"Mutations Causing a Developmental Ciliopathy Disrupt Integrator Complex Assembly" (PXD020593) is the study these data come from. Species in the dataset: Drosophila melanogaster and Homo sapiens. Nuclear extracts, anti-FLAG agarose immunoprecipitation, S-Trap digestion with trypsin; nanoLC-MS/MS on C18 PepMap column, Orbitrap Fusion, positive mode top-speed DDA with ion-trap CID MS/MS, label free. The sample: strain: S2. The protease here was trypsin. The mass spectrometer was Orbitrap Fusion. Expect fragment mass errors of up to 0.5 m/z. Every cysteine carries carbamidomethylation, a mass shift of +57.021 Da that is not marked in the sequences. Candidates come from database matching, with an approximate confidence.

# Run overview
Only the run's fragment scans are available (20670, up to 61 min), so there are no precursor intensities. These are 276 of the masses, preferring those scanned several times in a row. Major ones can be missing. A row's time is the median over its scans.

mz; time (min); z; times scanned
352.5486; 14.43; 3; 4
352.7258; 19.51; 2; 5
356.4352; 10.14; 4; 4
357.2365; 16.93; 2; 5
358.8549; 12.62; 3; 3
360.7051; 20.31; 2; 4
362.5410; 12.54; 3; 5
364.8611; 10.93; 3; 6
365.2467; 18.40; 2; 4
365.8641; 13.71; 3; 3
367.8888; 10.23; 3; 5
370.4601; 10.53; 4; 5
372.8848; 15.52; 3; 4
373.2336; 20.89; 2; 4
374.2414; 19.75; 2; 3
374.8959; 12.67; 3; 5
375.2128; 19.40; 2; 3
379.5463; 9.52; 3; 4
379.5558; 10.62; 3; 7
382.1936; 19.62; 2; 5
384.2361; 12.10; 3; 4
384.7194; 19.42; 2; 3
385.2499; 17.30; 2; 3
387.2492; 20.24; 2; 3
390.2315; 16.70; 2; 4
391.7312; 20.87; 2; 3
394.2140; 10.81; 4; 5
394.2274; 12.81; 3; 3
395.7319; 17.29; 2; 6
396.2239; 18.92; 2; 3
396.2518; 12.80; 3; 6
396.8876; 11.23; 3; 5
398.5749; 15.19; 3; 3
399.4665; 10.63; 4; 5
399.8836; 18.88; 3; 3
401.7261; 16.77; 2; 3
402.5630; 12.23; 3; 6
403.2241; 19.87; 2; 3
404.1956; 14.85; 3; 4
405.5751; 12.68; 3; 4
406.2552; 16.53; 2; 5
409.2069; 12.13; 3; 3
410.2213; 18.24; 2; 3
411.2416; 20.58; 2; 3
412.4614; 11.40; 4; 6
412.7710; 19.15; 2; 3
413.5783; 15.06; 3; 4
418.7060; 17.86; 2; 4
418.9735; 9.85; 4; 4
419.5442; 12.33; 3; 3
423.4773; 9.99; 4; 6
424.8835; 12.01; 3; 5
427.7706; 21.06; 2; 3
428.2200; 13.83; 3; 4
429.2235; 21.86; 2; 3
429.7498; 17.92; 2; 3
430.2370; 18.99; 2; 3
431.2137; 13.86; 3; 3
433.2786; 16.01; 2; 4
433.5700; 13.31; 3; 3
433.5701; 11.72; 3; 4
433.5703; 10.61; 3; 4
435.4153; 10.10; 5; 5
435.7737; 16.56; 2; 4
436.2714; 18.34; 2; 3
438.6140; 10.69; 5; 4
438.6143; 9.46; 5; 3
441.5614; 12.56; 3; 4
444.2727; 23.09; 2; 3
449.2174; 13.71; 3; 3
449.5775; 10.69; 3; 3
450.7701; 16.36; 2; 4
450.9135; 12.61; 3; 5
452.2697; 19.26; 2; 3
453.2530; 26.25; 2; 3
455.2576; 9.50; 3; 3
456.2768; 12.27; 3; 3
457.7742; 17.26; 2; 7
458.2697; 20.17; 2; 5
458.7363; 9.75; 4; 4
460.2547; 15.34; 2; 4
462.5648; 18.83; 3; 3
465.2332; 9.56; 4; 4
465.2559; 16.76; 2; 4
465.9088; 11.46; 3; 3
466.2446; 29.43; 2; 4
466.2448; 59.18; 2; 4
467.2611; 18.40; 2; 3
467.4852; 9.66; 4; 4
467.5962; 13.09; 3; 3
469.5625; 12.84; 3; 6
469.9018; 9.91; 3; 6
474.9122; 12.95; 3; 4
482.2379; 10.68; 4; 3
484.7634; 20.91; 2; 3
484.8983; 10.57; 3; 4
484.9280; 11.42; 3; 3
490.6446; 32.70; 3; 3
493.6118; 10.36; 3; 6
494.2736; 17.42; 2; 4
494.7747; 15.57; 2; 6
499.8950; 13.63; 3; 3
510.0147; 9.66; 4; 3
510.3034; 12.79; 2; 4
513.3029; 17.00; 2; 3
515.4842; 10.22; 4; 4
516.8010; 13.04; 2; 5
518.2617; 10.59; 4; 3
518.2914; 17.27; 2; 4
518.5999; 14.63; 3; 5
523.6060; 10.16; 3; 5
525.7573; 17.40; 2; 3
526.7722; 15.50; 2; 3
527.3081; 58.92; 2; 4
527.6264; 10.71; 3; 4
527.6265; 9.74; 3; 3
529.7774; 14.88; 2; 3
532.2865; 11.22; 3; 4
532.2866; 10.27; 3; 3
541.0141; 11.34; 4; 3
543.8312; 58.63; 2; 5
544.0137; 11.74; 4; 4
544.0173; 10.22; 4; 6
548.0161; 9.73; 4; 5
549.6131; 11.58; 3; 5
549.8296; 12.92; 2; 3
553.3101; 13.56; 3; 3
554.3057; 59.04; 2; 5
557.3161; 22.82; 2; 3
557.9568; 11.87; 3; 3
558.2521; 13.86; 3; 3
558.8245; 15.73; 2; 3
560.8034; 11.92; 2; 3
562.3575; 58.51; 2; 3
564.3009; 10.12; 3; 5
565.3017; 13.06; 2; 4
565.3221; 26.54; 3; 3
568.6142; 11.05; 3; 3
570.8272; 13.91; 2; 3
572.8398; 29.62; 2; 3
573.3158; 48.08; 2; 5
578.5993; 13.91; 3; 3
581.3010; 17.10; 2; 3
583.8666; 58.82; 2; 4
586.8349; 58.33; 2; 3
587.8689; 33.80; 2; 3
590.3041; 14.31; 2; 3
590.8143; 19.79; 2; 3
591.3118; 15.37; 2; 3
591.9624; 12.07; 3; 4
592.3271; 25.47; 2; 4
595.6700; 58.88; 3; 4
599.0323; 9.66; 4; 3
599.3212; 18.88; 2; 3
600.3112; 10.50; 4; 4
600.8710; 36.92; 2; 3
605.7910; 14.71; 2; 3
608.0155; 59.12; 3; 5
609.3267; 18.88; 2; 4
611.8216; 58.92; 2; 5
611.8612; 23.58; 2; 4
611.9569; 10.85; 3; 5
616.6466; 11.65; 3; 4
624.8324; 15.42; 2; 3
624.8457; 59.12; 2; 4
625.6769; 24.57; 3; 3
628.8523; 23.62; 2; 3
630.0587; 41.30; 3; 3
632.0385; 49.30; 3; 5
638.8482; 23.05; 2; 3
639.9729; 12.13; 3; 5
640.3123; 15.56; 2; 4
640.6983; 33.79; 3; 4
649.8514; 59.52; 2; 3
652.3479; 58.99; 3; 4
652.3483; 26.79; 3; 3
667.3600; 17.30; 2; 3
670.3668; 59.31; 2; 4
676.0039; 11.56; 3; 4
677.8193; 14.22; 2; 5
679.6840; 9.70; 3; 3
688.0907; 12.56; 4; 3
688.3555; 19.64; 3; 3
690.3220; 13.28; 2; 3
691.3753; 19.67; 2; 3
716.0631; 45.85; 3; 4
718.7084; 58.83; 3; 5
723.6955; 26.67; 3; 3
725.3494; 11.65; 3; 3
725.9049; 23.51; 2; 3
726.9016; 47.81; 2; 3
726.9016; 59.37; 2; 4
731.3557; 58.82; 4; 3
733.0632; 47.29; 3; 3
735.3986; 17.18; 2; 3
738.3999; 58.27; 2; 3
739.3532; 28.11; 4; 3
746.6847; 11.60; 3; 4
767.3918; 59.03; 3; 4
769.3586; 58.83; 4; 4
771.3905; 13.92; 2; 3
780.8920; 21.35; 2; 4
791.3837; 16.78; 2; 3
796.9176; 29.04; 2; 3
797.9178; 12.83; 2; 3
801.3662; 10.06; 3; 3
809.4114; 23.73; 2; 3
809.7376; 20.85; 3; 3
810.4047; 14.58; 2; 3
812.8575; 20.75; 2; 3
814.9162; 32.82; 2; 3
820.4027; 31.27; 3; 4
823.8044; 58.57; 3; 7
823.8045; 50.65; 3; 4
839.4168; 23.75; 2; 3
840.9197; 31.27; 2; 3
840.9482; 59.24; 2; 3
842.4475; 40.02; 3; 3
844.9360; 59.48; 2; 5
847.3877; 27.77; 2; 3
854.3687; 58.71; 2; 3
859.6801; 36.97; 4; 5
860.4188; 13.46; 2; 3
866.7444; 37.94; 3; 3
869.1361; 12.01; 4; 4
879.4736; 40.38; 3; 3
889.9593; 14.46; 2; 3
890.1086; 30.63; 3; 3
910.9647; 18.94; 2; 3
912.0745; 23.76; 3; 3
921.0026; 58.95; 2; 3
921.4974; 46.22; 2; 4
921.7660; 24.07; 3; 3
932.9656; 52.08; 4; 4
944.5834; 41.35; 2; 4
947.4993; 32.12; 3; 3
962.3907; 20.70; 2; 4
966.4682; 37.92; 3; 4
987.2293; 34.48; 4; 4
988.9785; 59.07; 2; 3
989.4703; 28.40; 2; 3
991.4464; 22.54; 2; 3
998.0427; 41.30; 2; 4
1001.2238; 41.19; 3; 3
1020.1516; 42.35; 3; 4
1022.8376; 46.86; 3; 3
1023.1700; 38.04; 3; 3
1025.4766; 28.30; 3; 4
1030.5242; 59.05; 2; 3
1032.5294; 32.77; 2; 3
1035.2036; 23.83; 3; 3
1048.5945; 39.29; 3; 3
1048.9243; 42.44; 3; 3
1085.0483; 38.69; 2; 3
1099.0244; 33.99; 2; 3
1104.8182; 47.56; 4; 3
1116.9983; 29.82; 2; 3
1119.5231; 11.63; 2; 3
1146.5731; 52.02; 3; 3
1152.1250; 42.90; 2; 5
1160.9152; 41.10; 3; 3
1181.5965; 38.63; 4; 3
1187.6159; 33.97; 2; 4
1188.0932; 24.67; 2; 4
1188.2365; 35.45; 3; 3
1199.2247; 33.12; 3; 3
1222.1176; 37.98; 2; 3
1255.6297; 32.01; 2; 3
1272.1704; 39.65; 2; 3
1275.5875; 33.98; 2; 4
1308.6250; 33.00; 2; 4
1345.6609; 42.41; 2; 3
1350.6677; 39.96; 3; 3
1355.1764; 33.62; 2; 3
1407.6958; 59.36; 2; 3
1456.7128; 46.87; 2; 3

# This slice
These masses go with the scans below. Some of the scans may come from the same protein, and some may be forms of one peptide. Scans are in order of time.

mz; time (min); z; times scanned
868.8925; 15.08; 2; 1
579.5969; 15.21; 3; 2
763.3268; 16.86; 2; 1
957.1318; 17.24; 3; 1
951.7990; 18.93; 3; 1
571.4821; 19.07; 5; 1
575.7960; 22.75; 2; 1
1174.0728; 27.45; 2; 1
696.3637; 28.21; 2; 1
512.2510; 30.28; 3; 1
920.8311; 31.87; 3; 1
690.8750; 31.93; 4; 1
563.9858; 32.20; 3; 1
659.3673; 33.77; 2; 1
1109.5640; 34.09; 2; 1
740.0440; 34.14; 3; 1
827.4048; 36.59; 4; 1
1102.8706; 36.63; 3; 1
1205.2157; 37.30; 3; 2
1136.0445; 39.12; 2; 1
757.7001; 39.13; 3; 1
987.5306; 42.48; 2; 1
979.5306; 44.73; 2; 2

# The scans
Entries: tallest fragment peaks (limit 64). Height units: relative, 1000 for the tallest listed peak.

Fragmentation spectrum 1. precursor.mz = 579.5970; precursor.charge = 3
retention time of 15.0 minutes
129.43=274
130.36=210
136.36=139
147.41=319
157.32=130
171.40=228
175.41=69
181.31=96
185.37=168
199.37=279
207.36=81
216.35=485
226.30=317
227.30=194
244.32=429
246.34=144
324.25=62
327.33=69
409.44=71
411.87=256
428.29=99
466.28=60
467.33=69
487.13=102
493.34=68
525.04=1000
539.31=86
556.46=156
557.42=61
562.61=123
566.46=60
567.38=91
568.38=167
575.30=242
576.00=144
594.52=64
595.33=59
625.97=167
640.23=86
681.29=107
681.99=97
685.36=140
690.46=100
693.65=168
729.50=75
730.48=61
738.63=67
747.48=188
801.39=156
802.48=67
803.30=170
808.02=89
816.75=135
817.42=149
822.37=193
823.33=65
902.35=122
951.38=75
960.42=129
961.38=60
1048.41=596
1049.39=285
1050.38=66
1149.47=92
Candidate sequences:
- NENETTPEHEFYVK - firm, 99%
Source protein: Integrator complex subunit 10 (IntS10, Q9VZM7)
Fragment matches: 136.36: Imm-Y; 147.41: y1; 216.35: a2; 226.30: b2-18; 244.32: b2; 246.34: y2; 409.44: y3; 411.87: y6^2 or y10-18^3; 467.33: y7-18^2; 487.13: b4; 525.04: y8^2; 539.31: y4-17; 556.46: y4; 557.42: y4 isotope; 566.46: y9-18^2; 575.30: y9^2; 625.97: y10^2; 685.36: y5; 690.46: y11^2; 738.63: y12-18^2; 747.48: y12^2; 822.37: y6; 823.33: y6 isotope; 951.38: y7; 1048.41: y8; 1049.39: y8 isotope

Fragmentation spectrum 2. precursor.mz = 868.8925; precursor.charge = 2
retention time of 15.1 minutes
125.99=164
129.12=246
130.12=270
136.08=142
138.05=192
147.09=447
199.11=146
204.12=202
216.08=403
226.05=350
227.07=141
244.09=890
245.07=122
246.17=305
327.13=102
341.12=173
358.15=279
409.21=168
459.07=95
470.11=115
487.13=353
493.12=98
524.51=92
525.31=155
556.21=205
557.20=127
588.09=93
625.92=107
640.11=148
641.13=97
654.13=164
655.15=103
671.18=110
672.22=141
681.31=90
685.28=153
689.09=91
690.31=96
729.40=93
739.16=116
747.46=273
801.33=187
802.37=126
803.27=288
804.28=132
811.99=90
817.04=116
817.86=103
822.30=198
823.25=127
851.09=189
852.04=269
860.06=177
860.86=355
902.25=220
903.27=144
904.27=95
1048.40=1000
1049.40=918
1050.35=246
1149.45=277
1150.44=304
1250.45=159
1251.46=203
The same neutral mass as scan 1, at another charge and at about the same time. Shared peaks include scan 1's y3, y4, y5, y6, y8, y10^2, y11^2 and y12^2.
Candidate sequences:
- NENETTPEHEFYVK - firm, 99%
Source protein: Integrator complex subunit 10 (IntS10, Q9VZM7)
Fragment matches: 129.12: y1-18; 130.12: y1-17; 136.08: Imm-Y; 147.09: y1; 216.08: a2; 226.05: b2-18; 244.09: b2; 246.17: y2; 341.12: b3-17; 358.15: b3; 409.21: y3; 459.07: a4; 470.11: b4-17; 487.13: b4; 556.21: y4; 588.09: b5; 625.92: y10^2; 671.18: b6-18; 672.22: b6-17; 685.28: y5; 689.09: b6; 690.31: y11^2; 747.46: y12^2; 811.99: y13^2; 822.30: y6; 823.25: y6 isotope; 860.06: prec-18^2; 860.86: prec-17^2; 1048.40: y8; 1149.45: y9; 1250.45: y10

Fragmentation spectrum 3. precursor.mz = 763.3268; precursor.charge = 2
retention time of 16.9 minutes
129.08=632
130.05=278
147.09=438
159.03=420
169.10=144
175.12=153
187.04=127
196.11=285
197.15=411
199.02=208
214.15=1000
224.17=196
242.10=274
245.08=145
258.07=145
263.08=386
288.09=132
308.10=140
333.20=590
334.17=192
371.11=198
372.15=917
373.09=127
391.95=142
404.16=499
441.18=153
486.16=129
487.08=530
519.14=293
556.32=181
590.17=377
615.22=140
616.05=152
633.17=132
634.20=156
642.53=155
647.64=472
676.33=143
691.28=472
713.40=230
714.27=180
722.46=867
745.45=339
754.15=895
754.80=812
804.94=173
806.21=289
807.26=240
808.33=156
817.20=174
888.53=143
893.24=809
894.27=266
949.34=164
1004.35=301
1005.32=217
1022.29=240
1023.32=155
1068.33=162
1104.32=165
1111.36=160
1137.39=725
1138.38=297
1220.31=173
Candidate sequences:
- QIM[Oxidation]DESDTADAWK - firm, 99%
Source protein: Integrator complex subunit 10 (IntS10, Q9VZM7)
Fragment matches: 129.08: y1-18; 147.09: y1; 159.03: Imm-W; 214.15: a2; 242.10: b2; 333.20: y2; 371.11: b3-18; 372.15: b3-17; 373.09: b3-17 isotope; 404.16: y3; 486.16: b4-18; 487.08: b4-17; 519.14: y4; 590.17: y5; 615.22: b5-18; 633.17: b5; 691.28: y6; 754.15: prec-18^2; 806.21: y7; 817.20: b7-18; 893.24: y8; 894.27: y8 isotope; 1022.29: y9; 1023.32: y9 isotope; 1104.32: b10-18; 1137.39: y10; 1138.38: y10 isotope

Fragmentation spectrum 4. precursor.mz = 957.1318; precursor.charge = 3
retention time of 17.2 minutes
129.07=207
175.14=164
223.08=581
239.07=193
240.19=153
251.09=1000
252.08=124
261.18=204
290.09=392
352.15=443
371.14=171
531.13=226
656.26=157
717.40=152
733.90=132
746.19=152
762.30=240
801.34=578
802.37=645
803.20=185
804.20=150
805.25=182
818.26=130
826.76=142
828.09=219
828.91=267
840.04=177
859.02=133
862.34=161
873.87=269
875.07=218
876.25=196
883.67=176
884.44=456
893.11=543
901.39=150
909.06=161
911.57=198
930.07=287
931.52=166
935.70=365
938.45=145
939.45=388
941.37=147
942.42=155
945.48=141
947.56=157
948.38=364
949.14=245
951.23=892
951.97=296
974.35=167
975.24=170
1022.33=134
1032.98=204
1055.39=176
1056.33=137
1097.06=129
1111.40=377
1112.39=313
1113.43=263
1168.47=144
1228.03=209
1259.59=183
Candidate sequences:
- HLTPEVQHNIFM[Oxidation]HTINHSADNLER - firm, 99%
Source protein: Integrator complex subunit 10 (IntS10, Q9VZM7)
Fragment matches: 175.14: y1; 223.08: a2; 251.09: b2; 290.09: b5^2; 352.15: b3; 531.13: y4; 717.40: y6; 801.34: b13^2; 805.25: b7; 873.87: y22^3; 911.57: y23^3; 941.37: y8; 942.42: b8; 951.23: prec-18^3; 1032.98: y17^2; 1055.39: y9; 1097.06: y18^2; 1168.47: y10; 1259.59: y21^2

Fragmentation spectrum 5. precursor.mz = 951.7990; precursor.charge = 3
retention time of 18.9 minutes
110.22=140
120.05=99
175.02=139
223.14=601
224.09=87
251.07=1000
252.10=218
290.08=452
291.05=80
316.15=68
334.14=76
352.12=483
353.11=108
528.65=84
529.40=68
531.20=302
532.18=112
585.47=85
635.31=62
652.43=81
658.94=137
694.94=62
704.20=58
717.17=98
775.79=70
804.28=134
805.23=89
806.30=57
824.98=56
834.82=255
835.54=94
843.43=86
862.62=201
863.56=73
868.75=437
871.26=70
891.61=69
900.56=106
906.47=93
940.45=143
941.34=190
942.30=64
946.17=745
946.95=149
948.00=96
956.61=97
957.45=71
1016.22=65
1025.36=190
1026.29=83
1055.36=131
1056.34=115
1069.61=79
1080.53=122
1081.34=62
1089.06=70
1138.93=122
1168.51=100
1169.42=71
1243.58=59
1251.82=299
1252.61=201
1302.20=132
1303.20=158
Compared with scan 4, this peptide measures about 16.00 Da lighter. The peaks in common include scan 4's b3, b5^2, y1, y4, y6, y8, y9 and y10. Moved by the same mass, divided by the ion's charge: that scan's y18^2 to 1089.06, y21^2 to 1251.82, y22^3 to 868.75.
Candidate sequences:
- HLTPEVQHNIFMHTINHSADNLER - firm, 99%
Source protein: Integrator complex subunit 10 (IntS10, Q9VZM7)
Fragment matches: 120.05: Imm-F; 175.02: y1; 223.14: a2; 251.07: b2; 290.08: b5^2; 334.14: b3-18; 352.12: b3; 353.11: b3 isotope; 528.65: b9^2 or y9^2; 531.20: y4; 532.18: y4 isotope; 585.47: b10^2; 635.31: y11^2; 658.94: b11^2; 694.94: y12-18^2; 717.17: y6; 804.28: y7; 868.75: y22^3; 941.34: y8; 956.61: y16^2; 1025.36: b17^2 or y17^2; 1055.36: y9; 1089.06: y18^2; 1138.93: y19^2; 1168.51: y10; 1251.82: y21^2; 1302.20: y22^2

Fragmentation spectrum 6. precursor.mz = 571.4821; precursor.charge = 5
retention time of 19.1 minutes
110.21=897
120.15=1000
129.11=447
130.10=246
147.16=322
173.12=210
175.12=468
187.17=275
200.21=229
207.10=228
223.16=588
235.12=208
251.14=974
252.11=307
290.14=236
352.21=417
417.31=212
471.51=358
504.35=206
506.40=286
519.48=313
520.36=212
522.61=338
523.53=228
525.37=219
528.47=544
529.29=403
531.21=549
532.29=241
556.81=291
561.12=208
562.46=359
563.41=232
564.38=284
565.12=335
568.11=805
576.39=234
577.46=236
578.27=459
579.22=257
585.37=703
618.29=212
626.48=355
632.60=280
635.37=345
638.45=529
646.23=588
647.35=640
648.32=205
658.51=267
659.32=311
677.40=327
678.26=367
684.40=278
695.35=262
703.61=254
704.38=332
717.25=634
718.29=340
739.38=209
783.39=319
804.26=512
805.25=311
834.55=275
Same neutral mass as scan 5, at another charge and at about the same time. The peaks in common include scan 5's b2, b3, b5^2, b10^2, y1, y4, y6 and y7.
Candidate sequences:
- HLTPEVQHNIFMHTINHSADNLER - firm, 99%
Source protein: Integrator complex subunit 10 (IntS10, Q9VZM7)
Fragment matches: 120.15: Imm-F; 175.12: y1; 223.16: a2; 251.14: b2; 290.14: b5^2; 352.21: b3; 417.31: y3; 531.21: y4; 532.29: y4 isotope; 568.11: prec-18^5; 578.27: b5; 585.37: b10^2; 646.23: y5; 659.32: b6-18 or b11^2; 677.40: b6; 717.25: y6; 718.29: y6 isotope; 804.26: y7; 805.25: y7 isotope

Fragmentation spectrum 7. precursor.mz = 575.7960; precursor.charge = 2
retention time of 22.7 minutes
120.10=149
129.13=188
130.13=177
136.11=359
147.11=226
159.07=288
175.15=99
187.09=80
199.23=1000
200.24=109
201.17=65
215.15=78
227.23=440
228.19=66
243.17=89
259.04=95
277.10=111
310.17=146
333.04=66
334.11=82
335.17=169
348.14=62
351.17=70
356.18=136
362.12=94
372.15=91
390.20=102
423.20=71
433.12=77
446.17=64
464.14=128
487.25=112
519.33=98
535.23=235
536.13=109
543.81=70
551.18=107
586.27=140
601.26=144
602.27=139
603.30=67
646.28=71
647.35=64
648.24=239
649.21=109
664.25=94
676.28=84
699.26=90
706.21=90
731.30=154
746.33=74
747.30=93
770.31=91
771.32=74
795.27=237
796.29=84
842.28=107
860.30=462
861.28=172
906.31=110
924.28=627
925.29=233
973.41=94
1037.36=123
Candidate sequences:
- LLEM[Oxidation]LAEGMK - good, 90%
- LLEMLAEGM[Oxidation]K - speculative, 10%
The peaks do not settle the modification site.
Source protein: Integrator complex subunit 10 (IntS10, Q9VZM7)
Fragment matches (top candidate): 129.13: y1-18; 147.11: y1; 199.23: a2; 227.23: b2; 335.17: y3; 356.18: b3; 446.17: y4-18; 464.14: y4; 519.33: y9^2; 535.23: y5; 536.13: y5 isotope; 648.24: y6; 649.21: y6 isotope; 795.27: y7; 796.29: y7 isotope; 924.28: y8; 925.29: y8 isotope; 1037.36: y9

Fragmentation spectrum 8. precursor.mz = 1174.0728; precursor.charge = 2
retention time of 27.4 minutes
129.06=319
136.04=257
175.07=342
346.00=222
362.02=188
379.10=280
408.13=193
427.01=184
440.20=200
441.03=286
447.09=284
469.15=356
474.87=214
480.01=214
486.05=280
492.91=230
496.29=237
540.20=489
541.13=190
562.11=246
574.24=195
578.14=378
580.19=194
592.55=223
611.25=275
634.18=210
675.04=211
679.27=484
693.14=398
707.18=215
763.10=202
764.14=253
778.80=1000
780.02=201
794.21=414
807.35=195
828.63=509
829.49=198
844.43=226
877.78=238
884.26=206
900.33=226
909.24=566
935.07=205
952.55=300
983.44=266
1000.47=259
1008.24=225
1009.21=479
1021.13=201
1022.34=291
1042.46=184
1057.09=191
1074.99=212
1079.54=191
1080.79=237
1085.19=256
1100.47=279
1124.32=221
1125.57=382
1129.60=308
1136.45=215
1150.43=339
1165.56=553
Candidate sequences:
- AFLHAAQCWQLLNTDQFQR - firm, 99%
Source protein: Integrator complex subunit 10 (IntS10, Q9VZM7)
Fragment matches: 175.07: y1; 469.15: b4; 540.20: b5; 541.13: b5 isotope; 578.14: y4; 611.25: b6; 693.14: y5; 794.21: y6

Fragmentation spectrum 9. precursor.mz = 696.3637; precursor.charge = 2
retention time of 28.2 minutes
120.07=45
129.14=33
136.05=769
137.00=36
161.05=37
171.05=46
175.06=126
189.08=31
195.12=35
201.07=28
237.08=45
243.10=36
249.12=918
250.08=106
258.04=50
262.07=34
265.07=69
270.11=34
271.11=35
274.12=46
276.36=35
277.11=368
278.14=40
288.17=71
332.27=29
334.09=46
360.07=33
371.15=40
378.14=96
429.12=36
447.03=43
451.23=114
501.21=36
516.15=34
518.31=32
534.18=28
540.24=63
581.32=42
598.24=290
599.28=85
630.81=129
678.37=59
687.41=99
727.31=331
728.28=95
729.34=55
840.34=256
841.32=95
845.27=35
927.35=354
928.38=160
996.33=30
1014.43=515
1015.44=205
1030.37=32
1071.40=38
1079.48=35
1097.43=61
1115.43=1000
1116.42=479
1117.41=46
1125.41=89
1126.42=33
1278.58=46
Candidate sequences:
- LYTSSLEFYLR - firm, 99%
Source protein: Integrator complex subunit 10 (IntS10, Q9VZM7)
Fragment matches: 120.07: Imm-F; 136.05: Imm-Y; 175.06: y1; 249.12: a2; 270.11: y2-18; 271.11: y2-17; 277.11: b2; 288.17: y2; 360.07: b3-18; 378.14: b3; 451.23: y3; 534.18: b5-18; 581.32: y4-17; 598.24: y4; 599.28: y4 isotope; 630.81: y10-18^2; 687.41: prec-18^2; 727.31: y5; 728.28: y5 isotope; 840.34: y6; 841.32: y6 isotope; 927.35: y7; 928.38: y7 isotope; 1014.43: y8; 1015.44: y8 isotope; 1097.43: y9-18; 1115.43: y9; 1116.42: y9 isotope; 1278.58: y10

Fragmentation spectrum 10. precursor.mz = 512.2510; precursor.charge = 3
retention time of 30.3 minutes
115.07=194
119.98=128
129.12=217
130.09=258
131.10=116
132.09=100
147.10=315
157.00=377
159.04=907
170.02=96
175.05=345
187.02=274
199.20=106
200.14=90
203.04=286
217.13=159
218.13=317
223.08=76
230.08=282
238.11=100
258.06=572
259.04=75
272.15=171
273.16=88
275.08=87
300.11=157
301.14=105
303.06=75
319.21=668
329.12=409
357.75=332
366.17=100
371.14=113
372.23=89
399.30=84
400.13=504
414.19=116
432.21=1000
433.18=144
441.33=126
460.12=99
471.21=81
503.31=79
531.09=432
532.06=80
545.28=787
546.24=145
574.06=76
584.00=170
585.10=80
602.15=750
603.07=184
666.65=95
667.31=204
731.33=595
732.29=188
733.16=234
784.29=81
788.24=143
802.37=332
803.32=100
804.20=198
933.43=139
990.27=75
Candidate sequences:
- SDPCAAMAWIITAK - firm, 99%
Source protein: Integrator complex subunit 10 (IntS10, Q9VZM7)
Fragment matches: 147.10: y1; 159.04: Imm-W; 175.05: a2; 203.04: b2; 218.13: y2; 300.11: b3; 319.21: y3; 366.17: y6^2; 414.19: y4-18; 432.21: y4; 433.18: y4 isotope; 460.12: b4; 531.09: b5; 532.06: b5 isotope; 545.28: y5; 546.24: y5 isotope; 574.06: a6; 602.15: b6; 603.07: b6 isotope; 667.31: y12^2; 731.33: y6; 732.29: y6 isotope; 733.16: b7; 802.37: y7; 803.32: y7 isotope; 804.20: b8; 933.43: y8; 990.27: b9

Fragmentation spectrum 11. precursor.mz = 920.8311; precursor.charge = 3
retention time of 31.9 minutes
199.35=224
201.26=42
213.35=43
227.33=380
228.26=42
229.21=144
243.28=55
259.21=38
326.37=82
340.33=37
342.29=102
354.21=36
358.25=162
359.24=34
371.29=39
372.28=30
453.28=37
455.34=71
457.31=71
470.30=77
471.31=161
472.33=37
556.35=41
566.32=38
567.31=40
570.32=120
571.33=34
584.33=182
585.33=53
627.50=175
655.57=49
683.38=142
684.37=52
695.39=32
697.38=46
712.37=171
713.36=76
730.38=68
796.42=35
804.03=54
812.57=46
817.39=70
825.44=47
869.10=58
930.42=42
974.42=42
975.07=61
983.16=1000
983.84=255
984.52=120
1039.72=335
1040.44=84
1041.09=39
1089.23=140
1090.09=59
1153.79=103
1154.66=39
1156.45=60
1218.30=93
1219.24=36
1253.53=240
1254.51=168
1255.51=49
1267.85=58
Candidate sequences:
- ILVEEVLPMIQNKPPELSPNLACR - firm, 99%
Source protein: Integrator complex subunit 10 (IntS10, Q9VZM7)
Fragment matches: 199.35: a2; 227.33: b2; 326.37: b3; 342.29: b6^2; 455.34: b4; 566.32: b5-18; 584.33: b5; 585.33: b5 isotope; 627.50: y11^2; 683.38: b6; 684.37: b6 isotope; 712.37: y6-18; 730.38: y6; 796.42: b7; 817.39: y7; 869.10: y15^2; 930.42: y8; 983.16: y17^2; 1039.72: y18^2; 1089.23: y19^2; 1153.79: y20^2; 1156.45: y10; 1218.30: y21^2; 1253.53: y11; 1254.51: y11 isotope; 1267.85: y22^2

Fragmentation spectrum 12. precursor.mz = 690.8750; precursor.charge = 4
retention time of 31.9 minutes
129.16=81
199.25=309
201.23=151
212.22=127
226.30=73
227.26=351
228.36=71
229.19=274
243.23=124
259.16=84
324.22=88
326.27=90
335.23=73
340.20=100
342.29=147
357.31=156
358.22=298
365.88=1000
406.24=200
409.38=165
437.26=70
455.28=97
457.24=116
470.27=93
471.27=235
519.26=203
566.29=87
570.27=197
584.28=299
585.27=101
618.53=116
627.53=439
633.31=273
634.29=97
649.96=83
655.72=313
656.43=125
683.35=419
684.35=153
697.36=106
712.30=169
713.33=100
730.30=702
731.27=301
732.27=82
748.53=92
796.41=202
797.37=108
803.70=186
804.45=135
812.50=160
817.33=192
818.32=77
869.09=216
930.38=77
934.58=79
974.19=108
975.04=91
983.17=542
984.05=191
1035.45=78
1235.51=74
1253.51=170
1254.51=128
Same neutral mass as scan 11, in a different charge state and at about the same time. The peaks in common include that scan's b7, y6, y7, y8, y11, y11^2, y15^2 and y17^2.
Candidate sequences:
- ILVEEVLPMIQNKPPELSPNLACR - firm, 99%
Source protein: Integrator complex subunit 10 (IntS10, Q9VZM7)
Fragment matches: 199.25: a2; 227.26: b2; 326.27: b3; 335.23: y2; 365.88: y6^2; 406.24: y3; 409.38: y7^2; 437.26: b4-18; 455.28: b4; 519.26: y4; 566.29: b5-18; 584.28: b5; 585.27: b5 isotope; 627.53: y11^2; 633.31: y5; 634.29: y5 isotope; 655.72: y17^3; 683.35: b6; 684.35: b6 isotope; 712.30: y6-18; 730.30: y6; 731.27: y6 isotope; 748.53: y13^2; 796.41: b7; 797.37: b7 isotope; 812.50: y14^2 or y21^3; 817.33: y7; 818.32: y7 isotope; 869.09: y15^2; 930.38: y8; 934.58: y16^2; 983.17: y17^2; 1235.51: y11-18; 1253.51: y11; 1254.51: y11 isotope

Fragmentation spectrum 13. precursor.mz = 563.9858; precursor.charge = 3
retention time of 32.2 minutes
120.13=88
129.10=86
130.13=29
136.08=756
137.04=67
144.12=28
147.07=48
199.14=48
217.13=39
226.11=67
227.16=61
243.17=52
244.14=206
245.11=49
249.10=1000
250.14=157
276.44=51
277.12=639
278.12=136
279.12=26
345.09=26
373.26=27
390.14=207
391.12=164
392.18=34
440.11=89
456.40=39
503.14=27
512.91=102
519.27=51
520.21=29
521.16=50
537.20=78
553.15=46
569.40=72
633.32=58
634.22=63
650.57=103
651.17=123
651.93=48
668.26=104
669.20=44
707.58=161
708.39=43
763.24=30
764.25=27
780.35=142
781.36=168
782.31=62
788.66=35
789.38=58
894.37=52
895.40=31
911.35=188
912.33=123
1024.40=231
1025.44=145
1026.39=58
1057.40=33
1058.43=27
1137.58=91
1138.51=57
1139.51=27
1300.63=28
Candidate sequences:
- IYIYILMFNKFPK - firm, 99%
Source protein: Integrator complex subunit 10 (IntS10, Q9VZM7)
Fragment matches: 120.13: Imm-F; 129.10: y1-18; 136.08: Imm-Y; 147.07: y1; 226.11: y2-18; 244.14: y2; 249.10: a2; 277.12: b2; 390.14: b3; 456.40: y7^2; 512.91: y8^2; 519.27: y4; 553.15: b4; 569.40: y9^2; 633.32: y5; 651.17: y10^2; 707.58: y11^2; 780.35: y6; 789.38: y12^2; 894.37: y7-17; 895.40: y7-17 isotope; 911.35: y7; 912.33: y7 isotope; 1024.40: y8; 1025.44: y8 isotope; 1057.40: b8; 1058.43: b8 isotope; 1137.58: y9; 1138.51: y9 isotope; 1300.63: y10

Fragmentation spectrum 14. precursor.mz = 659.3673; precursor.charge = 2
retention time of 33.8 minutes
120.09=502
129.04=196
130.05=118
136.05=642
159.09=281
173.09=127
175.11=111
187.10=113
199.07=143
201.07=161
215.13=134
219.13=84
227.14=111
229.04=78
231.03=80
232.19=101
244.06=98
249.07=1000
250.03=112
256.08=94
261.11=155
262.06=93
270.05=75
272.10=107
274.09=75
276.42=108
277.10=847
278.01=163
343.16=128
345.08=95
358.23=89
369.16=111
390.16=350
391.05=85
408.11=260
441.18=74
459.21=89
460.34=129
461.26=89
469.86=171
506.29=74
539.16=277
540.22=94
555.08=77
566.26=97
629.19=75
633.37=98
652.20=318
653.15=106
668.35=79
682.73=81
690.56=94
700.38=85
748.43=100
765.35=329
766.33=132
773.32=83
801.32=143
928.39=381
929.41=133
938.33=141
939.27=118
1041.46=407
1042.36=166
Against scan 13, this peptide measures about 372.22 Da lighter. Shared peaks include that scan's b2 and b3. Shifted by that mass: scan 13's y5 to 261.11 (y2 here), y6 to 408.11 (y3 here), y7 to 539.16 (y4 here), y8 to 652.20 (y5 here), y9 to 765.35 (y6 here).
Candidate sequences:
- IYIYILMFNK - firm, 99%
Source protein: Integrator complex subunit 10 (IntS10, Q9VZM7)
Fragment matches: 120.09: Imm-F; 129.04: y1-18; 136.05: Imm-Y; 244.06: y2-17; 249.07: a2; 261.11: y2; 277.10: b2; 390.16: b3; 391.05: b3 isotope; 408.11: y3; 539.16: y4; 540.22: y4 isotope; 652.20: y5; 653.15: y5 isotope; 765.35: y6; 766.33: y6 isotope; 928.39: y7; 929.41: y7 isotope; 1041.46: y8; 1042.36: y8 isotope

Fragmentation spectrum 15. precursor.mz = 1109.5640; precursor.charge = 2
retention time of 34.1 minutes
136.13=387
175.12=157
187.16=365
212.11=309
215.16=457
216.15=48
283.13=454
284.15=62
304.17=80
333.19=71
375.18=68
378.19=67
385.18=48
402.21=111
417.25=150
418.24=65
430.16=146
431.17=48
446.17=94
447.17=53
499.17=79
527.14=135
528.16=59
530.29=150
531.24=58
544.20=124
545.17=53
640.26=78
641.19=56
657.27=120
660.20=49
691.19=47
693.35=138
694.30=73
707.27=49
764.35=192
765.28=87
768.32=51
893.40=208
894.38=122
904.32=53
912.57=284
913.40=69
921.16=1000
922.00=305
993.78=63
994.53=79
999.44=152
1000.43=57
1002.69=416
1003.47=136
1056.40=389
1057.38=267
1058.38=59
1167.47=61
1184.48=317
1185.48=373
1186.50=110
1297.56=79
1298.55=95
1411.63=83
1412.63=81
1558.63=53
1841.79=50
Candidate sequences:
- TLYPNAFNLQYEAYLLER - firm, 99%
Source protein: Integrator complex subunit 10 (IntS10, Q9VZM7)
Fragment matches: 136.13: Imm-Y; 175.12: y1; 187.16: a2; 215.16: b2; 304.17: y2; 378.19: b3; 417.25: y3; 530.29: y4; 531.24: y4 isotope; 640.26: y10-18^2; 660.20: b6; 693.35: y5; 694.30: y5 isotope; 764.35: y6; 765.28: y6 isotope; 893.40: y7; 894.38: y7 isotope; 904.32: b8-17; 921.16: y15^2 or b8; 1002.69: y16^2; 1056.40: y8; 1057.38: y8 isotope; 1167.47: y9-17; 1184.48: y9; 1411.63: y11; 1412.63: y11 isotope; 1558.63: y12

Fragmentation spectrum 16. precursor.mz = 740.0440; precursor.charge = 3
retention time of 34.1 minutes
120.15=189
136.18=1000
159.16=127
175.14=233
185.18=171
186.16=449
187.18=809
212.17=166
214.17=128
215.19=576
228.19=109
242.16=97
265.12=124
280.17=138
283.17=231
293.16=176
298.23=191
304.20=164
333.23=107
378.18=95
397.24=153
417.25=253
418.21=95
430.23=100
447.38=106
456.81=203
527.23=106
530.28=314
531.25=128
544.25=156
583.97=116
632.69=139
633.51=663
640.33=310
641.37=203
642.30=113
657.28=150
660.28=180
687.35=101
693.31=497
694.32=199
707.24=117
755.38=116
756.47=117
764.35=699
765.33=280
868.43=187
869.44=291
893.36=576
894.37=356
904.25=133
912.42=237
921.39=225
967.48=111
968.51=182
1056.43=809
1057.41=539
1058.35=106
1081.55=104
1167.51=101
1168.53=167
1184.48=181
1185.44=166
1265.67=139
The same neutral mass as scan 15, in a different charge state and at about the same time. Recurring here: scan 15's y2, y3, y4, y5, y6, y7, y8 and y9.
Candidate sequences:
- TLYPNAFNLQYEAYLLER - firm, 99%
Source protein: Integrator complex subunit 10 (IntS10, Q9VZM7)
Fragment matches: 120.15: Imm-F; 136.18: Imm-Y; 175.14: y1; 187.18: a2; 215.19: b2; 304.20: y2; 378.18: b3; 417.25: y3; 418.21: y3 isotope; 447.38: y7^2; 530.28: y4; 531.25: y4 isotope; 640.33: y10-18^2; 660.28: b6; 693.31: y5; 694.32: y5 isotope; 764.35: y6; 765.33: y6 isotope; 893.36: y7; 894.37: y7 isotope; 921.39: b8; 1056.43: y8; 1057.41: y8 isotope; 1167.51: y9-17; 1184.48: y9; 1185.44: y9 isotope

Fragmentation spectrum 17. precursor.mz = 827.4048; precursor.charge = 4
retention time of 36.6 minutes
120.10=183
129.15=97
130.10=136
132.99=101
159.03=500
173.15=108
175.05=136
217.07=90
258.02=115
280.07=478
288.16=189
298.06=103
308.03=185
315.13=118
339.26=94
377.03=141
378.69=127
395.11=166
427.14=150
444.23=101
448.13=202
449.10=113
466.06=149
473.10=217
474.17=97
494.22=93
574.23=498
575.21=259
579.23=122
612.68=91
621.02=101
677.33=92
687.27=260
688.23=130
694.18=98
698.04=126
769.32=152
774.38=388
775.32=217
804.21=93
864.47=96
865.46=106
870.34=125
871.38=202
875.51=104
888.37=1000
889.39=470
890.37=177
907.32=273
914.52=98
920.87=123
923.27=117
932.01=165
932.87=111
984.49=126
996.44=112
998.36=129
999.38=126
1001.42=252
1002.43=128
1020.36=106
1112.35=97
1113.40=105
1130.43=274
Candidate sequences:
- CFSAIATNFQNQHTELWQEINSLTNALR - firm, 99%
Source protein: Integrator complex subunit 10 (IntS10, Q9VZM7)
Fragment matches: 120.10: Imm-F; 132.99: a1; 159.03: Imm-W; 175.05: y1; 280.07: a2; 288.16: y2; 308.03: b2; 377.03: b3-18; 395.11: b3; 466.06: b4; 473.10: y4; 574.23: y5; 579.23: b5; 687.27: y6; 688.23: y6 isotope; 774.38: y7; 775.32: y7 isotope; 870.34: y8-18; 871.38: y8-17; 875.51: b15^2; 888.37: y8; 889.39: y8 isotope; 932.01: b16^2; 984.49: y9-17; 1001.42: y9; 1002.43: y9 isotope; 1130.43: y10

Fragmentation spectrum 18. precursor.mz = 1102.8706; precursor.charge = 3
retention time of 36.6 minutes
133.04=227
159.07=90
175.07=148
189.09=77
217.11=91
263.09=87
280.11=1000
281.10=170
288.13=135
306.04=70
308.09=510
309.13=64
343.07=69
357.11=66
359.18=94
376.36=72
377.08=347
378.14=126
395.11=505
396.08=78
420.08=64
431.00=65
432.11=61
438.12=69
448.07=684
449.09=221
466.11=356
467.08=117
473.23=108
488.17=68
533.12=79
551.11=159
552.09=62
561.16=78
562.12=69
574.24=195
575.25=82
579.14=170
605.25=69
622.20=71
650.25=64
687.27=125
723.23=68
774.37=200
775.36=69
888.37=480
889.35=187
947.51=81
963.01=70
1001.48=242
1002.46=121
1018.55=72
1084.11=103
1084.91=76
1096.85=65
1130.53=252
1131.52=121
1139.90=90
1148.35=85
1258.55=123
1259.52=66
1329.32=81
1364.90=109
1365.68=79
The same neutral mass as scan 17, in a different charge state and at about the same time. Shared peaks include scan 17's y2, y4, y5, y6, y7, y8, y9 and y10.
Candidate sequences:
- CFSAIATNFQNQHTELWQEINSLTNALR - firm, 99%
Source protein: Integrator complex subunit 10 (IntS10, Q9VZM7)
Fragment matches: 133.04: a1; 159.07: Imm-W; 175.07: y1; 280.11: a2; 288.13: y2; 308.09: b2; 359.18: y3; 377.08: b3-18; 378.14: b3-18 isotope; 395.11: b3; 396.08: b3 isotope; 438.12: a4; 448.07: b4-18; 449.09: b4-18 isotope; 466.11: b4; 467.08: b4 isotope; 473.23: y4; 551.11: a5; 561.16: b5-18; 574.24: y5; 575.25: y5 isotope; 579.14: b5; 622.20: a6; 650.25: b6; 687.27: y6; 774.37: y7; 775.36: y7 isotope; 888.37: y8; 889.35: y8 isotope; 963.01: y16^2; 1001.48: y9; 1002.46: y9 isotope; 1084.11: y18^2; 1096.85: prec-18^3; 1130.53: y10; 1131.52: y10 isotope; 1148.35: y19^2; 1258.55: y11; 1259.52: y11 isotope; 1329.32: y22^2; 1364.90: y23^2

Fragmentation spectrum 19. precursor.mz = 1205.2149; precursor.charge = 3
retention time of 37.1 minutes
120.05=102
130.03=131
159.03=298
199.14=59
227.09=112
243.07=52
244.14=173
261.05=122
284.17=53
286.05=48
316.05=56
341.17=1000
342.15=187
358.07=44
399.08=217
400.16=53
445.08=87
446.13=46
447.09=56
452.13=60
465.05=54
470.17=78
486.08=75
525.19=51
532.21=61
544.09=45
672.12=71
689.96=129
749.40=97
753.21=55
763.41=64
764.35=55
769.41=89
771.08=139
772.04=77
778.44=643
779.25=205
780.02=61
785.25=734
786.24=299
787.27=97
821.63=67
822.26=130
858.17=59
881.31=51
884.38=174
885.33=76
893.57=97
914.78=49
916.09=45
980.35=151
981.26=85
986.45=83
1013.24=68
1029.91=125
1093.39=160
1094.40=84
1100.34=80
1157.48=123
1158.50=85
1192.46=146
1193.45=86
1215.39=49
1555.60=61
Candidate sequences:
- IEDADVTHVLVEGFMEWSPEGDGSEVPSMEPPK - firm, 99%
Source protein: Integrator complex subunit 10 (IntS10, Q9VZM7)
Fragment matches: 120.05: Imm-F; 130.03: y1-17; 159.03: Imm-W; 227.09: y2-17; 243.07: b2; 244.14: y2; 341.17: y3; 358.07: b3; 452.13: y4-18; 470.17: y4; 544.09: b5; 689.96: b13^2; 763.41: b14^2; 778.44: y15^2; 785.25: y7; 786.24: y7 isotope; 822.26: y16^2; 881.31: b8; 884.38: y8; 885.33: y8 isotope; 893.57: b16^2; 914.78: y17^2; 980.35: b9; 981.26: b9 isotope; 986.45: b17^2; 1029.91: b18^2; 1093.39: b10; 1094.40: b10 isotope; 1100.34: y10; 1157.48: y11; 1158.50: y11 isotope; 1192.46: b11; 1193.45: b11 isotope; 1555.60: y15

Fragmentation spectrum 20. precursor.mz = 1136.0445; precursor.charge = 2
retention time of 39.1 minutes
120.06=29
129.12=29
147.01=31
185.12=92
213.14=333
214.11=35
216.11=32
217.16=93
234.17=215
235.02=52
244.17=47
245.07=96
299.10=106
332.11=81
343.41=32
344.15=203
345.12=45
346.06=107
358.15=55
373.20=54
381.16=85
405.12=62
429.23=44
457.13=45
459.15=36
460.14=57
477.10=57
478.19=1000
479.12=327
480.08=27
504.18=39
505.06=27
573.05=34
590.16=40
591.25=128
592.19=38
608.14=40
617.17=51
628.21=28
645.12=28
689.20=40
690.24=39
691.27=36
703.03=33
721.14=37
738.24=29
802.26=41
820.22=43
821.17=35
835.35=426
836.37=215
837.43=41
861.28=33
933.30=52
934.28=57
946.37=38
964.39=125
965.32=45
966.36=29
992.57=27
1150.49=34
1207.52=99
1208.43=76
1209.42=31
Candidate sequences:
- VLMICGQMMGWEPFLPFSK - firm, 99%
Source protein: Integrator complex subunit 10 (IntS10, Q9VZM7)
Fragment matches: 120.06: Imm-F; 129.12: y1-18; 147.01: y1; 185.12: a2; 213.14: b2; 216.11: y2-18; 217.16: y2-17; 234.17: y2; 344.15: b3; 381.16: y3; 429.23: a4; 457.13: b4; 460.14: y4-18; 478.19: y4; 479.12: y4 isotope; 591.25: y5; 592.19: y5 isotope; 617.17: b5; 738.24: y6; 802.26: b7; 835.35: y7; 836.37: y7 isotope; 933.30: b8; 946.37: y8-18; 964.39: y8 or y16^2; 1150.49: y9; 1207.52: y10; 1208.43: y10 isotope

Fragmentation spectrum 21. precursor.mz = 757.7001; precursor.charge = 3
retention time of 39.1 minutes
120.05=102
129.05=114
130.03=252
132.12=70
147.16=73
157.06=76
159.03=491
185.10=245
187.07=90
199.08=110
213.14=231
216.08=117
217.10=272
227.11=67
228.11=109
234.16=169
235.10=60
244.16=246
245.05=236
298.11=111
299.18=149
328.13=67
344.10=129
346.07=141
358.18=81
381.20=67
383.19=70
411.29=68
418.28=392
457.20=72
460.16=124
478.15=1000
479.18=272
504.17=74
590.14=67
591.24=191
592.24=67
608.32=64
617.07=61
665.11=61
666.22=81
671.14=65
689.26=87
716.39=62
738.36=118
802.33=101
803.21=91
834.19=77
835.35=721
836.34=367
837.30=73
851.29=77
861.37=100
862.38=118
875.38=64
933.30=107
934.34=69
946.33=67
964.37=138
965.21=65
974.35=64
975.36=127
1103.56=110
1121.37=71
Same neutral mass as scan 20, at another charge and at about the same time. Shared peaks include that scan's b8, y1, y2, y3, y4, y5, y6 and y7.
Candidate sequences:
- VLMICGQMMGWEPFLPFSK - firm, 99%
Source protein: Integrator complex subunit 10 (IntS10, Q9VZM7)
Fragment matches: 120.05: Imm-F; 129.05: y1-18; 130.03: y1-17; 147.16: y1; 159.03: Imm-W; 185.10: a2; 213.14: b2; 216.08: y2-18; 217.10: y2-17; 234.16: y2; 344.10: b3; 381.20: y3; 418.28: y7^2; 457.20: b4; 460.16: y4-18; 478.15: y4; 479.18: y4 isotope; 591.24: y5; 592.24: y5 isotope; 738.36: y6; 802.33: b7; 835.35: y7; 836.34: y7 isotope; 933.30: b8; 934.34: b8 isotope; 964.37: y8; 965.21: y8 isotope; 1121.37: b10

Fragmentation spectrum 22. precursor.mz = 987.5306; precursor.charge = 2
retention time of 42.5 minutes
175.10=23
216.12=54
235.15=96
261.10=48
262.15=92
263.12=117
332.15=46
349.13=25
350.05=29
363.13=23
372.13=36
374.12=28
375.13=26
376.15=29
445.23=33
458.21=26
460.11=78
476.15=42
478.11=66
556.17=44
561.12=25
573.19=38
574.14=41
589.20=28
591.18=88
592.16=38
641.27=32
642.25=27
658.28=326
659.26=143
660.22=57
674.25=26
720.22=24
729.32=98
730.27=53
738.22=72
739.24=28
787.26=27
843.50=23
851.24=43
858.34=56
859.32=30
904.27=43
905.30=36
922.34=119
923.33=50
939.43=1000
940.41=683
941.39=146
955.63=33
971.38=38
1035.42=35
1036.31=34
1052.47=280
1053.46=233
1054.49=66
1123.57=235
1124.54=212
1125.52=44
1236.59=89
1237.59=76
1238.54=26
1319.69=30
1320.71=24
Candidate sequences:
- DFSQLM[Oxidation]LALPLAPWISR - firm, 99%
Source protein: Integrator complex subunit 10 (IntS10, Q9VZM7)
Fragment matches: 175.10: y1; 235.15: a2; 262.15: y2; 263.12: b2; 332.15: b3-18; 350.05: b3; 375.13: y3; 460.11: b4-18; 478.11: b4; 561.12: y4; 573.19: b5-18; 574.14: b5-17; 591.18: b5; 592.16: b5 isotope; 641.27: y5-17; 658.28: y5; 659.26: y5 isotope; 720.22: b6-18; 729.32: y6; 730.27: y6 isotope; 738.22: b6; 739.24: b6 isotope; 851.24: b7; 904.27: b8-18; 922.34: b8; 923.33: b8 isotope; 939.43: y8; 940.41: y8 isotope; 1035.42: b9; 1052.47: y9; 1053.46: y9 isotope; 1123.57: y10; 1236.59: y11; 1237.59: y11 isotope

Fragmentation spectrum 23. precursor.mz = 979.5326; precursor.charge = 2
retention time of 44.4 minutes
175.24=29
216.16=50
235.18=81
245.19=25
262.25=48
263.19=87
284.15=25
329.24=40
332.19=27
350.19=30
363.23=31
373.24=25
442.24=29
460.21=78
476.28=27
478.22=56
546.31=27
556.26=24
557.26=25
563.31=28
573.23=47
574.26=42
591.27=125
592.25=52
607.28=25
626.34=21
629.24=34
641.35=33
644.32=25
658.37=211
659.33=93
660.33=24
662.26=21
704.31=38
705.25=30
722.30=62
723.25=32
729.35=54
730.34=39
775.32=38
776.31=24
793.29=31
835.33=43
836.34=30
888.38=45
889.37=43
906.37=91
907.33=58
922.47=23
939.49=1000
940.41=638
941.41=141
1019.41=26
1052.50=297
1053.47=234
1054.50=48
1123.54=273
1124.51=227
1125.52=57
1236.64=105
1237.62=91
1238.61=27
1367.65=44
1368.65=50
Against scan 22, the neutral mass is about 16.00 Da lighter. Shared peaks include that scan's b5, y2, y5, y6, y8, y9, y10 and y11. Moved by the same mass: scan 22's b6 to 722.30, b7 to 835.33, b8 to 906.37, b9 to 1019.41.
Candidate sequences:
- DFSQLMLALPLAPWISR - firm, 99%
Source protein: Integrator complex subunit 10 (IntS10, Q9VZM7)
Fragment matches: 235.18: a2; 262.25: y2; 263.19: b2; 332.19: b3-18; 350.19: b3; 460.21: b4-18; 478.22: b4; 563.31: a5; 573.23: b5-18; 591.27: b5; 592.25: b5 isotope; 641.35: y5-17; 658.37: y5; 659.33: y5 isotope; 704.31: b6-18; 722.30: b6; 723.25: b6 isotope; 729.35: y6; 835.33: b7; 836.34: b7 isotope; 888.38: b8-18; 906.37: b8; 907.33: b8 isotope; 939.49: y8; 940.41: y8 isotope; 1019.41: b9; 1052.50: y9; 1053.47: y9 isotope; 1123.54: y10; 1124.51: y10 isotope; 1236.64: y11; 1237.62: y11 isotope; 1367.65: y12

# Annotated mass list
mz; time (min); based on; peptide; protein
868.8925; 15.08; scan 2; NENETTPEHEFYVK; IntS10
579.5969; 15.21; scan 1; NENETTPEHEFYVK; IntS10
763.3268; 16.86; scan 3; QIM[Oxidation]DESDTADAWK; IntS10
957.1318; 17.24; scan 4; HLTPEVQHNIFM[Oxidation]HTINHSADNLER; IntS10
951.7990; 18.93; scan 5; HLTPEVQHNIFMHTINHSADNLER; IntS10
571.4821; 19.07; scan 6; HLTPEVQHNIFMHTINHSADNLER; IntS10
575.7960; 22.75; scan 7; LLEM[Oxidation]LAEGMK (site uncertain); IntS10
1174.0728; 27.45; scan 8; AFLHAAQCWQLLNTDQFQR; IntS10
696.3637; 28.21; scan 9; LYTSSLEFYLR; IntS10
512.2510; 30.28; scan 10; SDPCAAMAWIITAK; IntS10
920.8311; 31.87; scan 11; ILVEEVLPMIQNKPPELSPNLACR; IntS10
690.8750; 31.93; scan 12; ILVEEVLPMIQNKPPELSPNLACR; IntS10
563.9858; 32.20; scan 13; IYIYILMFNKFPK; IntS10
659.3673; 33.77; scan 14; IYIYILMFNK; IntS10
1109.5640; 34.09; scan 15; TLYPNAFNLQYEAYLLER; IntS10
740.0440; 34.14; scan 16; TLYPNAFNLQYEAYLLER; IntS10
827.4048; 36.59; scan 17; CFSAIATNFQNQHTELWQEINSLTNALR; IntS10
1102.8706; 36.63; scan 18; CFSAIATNFQNQHTELWQEINSLTNALR; IntS10
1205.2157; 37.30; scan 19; IEDADVTHVLVEGFMEWSPEGDGSEVPSMEPPK; IntS10
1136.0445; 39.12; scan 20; VLMICGQMMGWEPFLPFSK; IntS10
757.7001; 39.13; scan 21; VLMICGQMMGWEPFLPFSK; IntS10
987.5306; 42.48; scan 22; DFSQLM[Oxidation]LALPLAPWISR; IntS10
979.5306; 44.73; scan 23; DFSQLMLALPLAPWISR; IntS10

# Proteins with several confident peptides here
- Scans 1, 2, 3, 4, 5, 6, 7, 8, 9, 10, 11, 12, 13, 14, 15, 16, 17, 18, 19, 20, 21, 22 and 23: 15 peptides of Integrator complex subunit 10 (IntS10, Q9VZM7). These scans cover residues 21-52, 63-104, 108-144, 153-162, 171-218, 223-241, 289-321 and 335-370 of its 631 residues.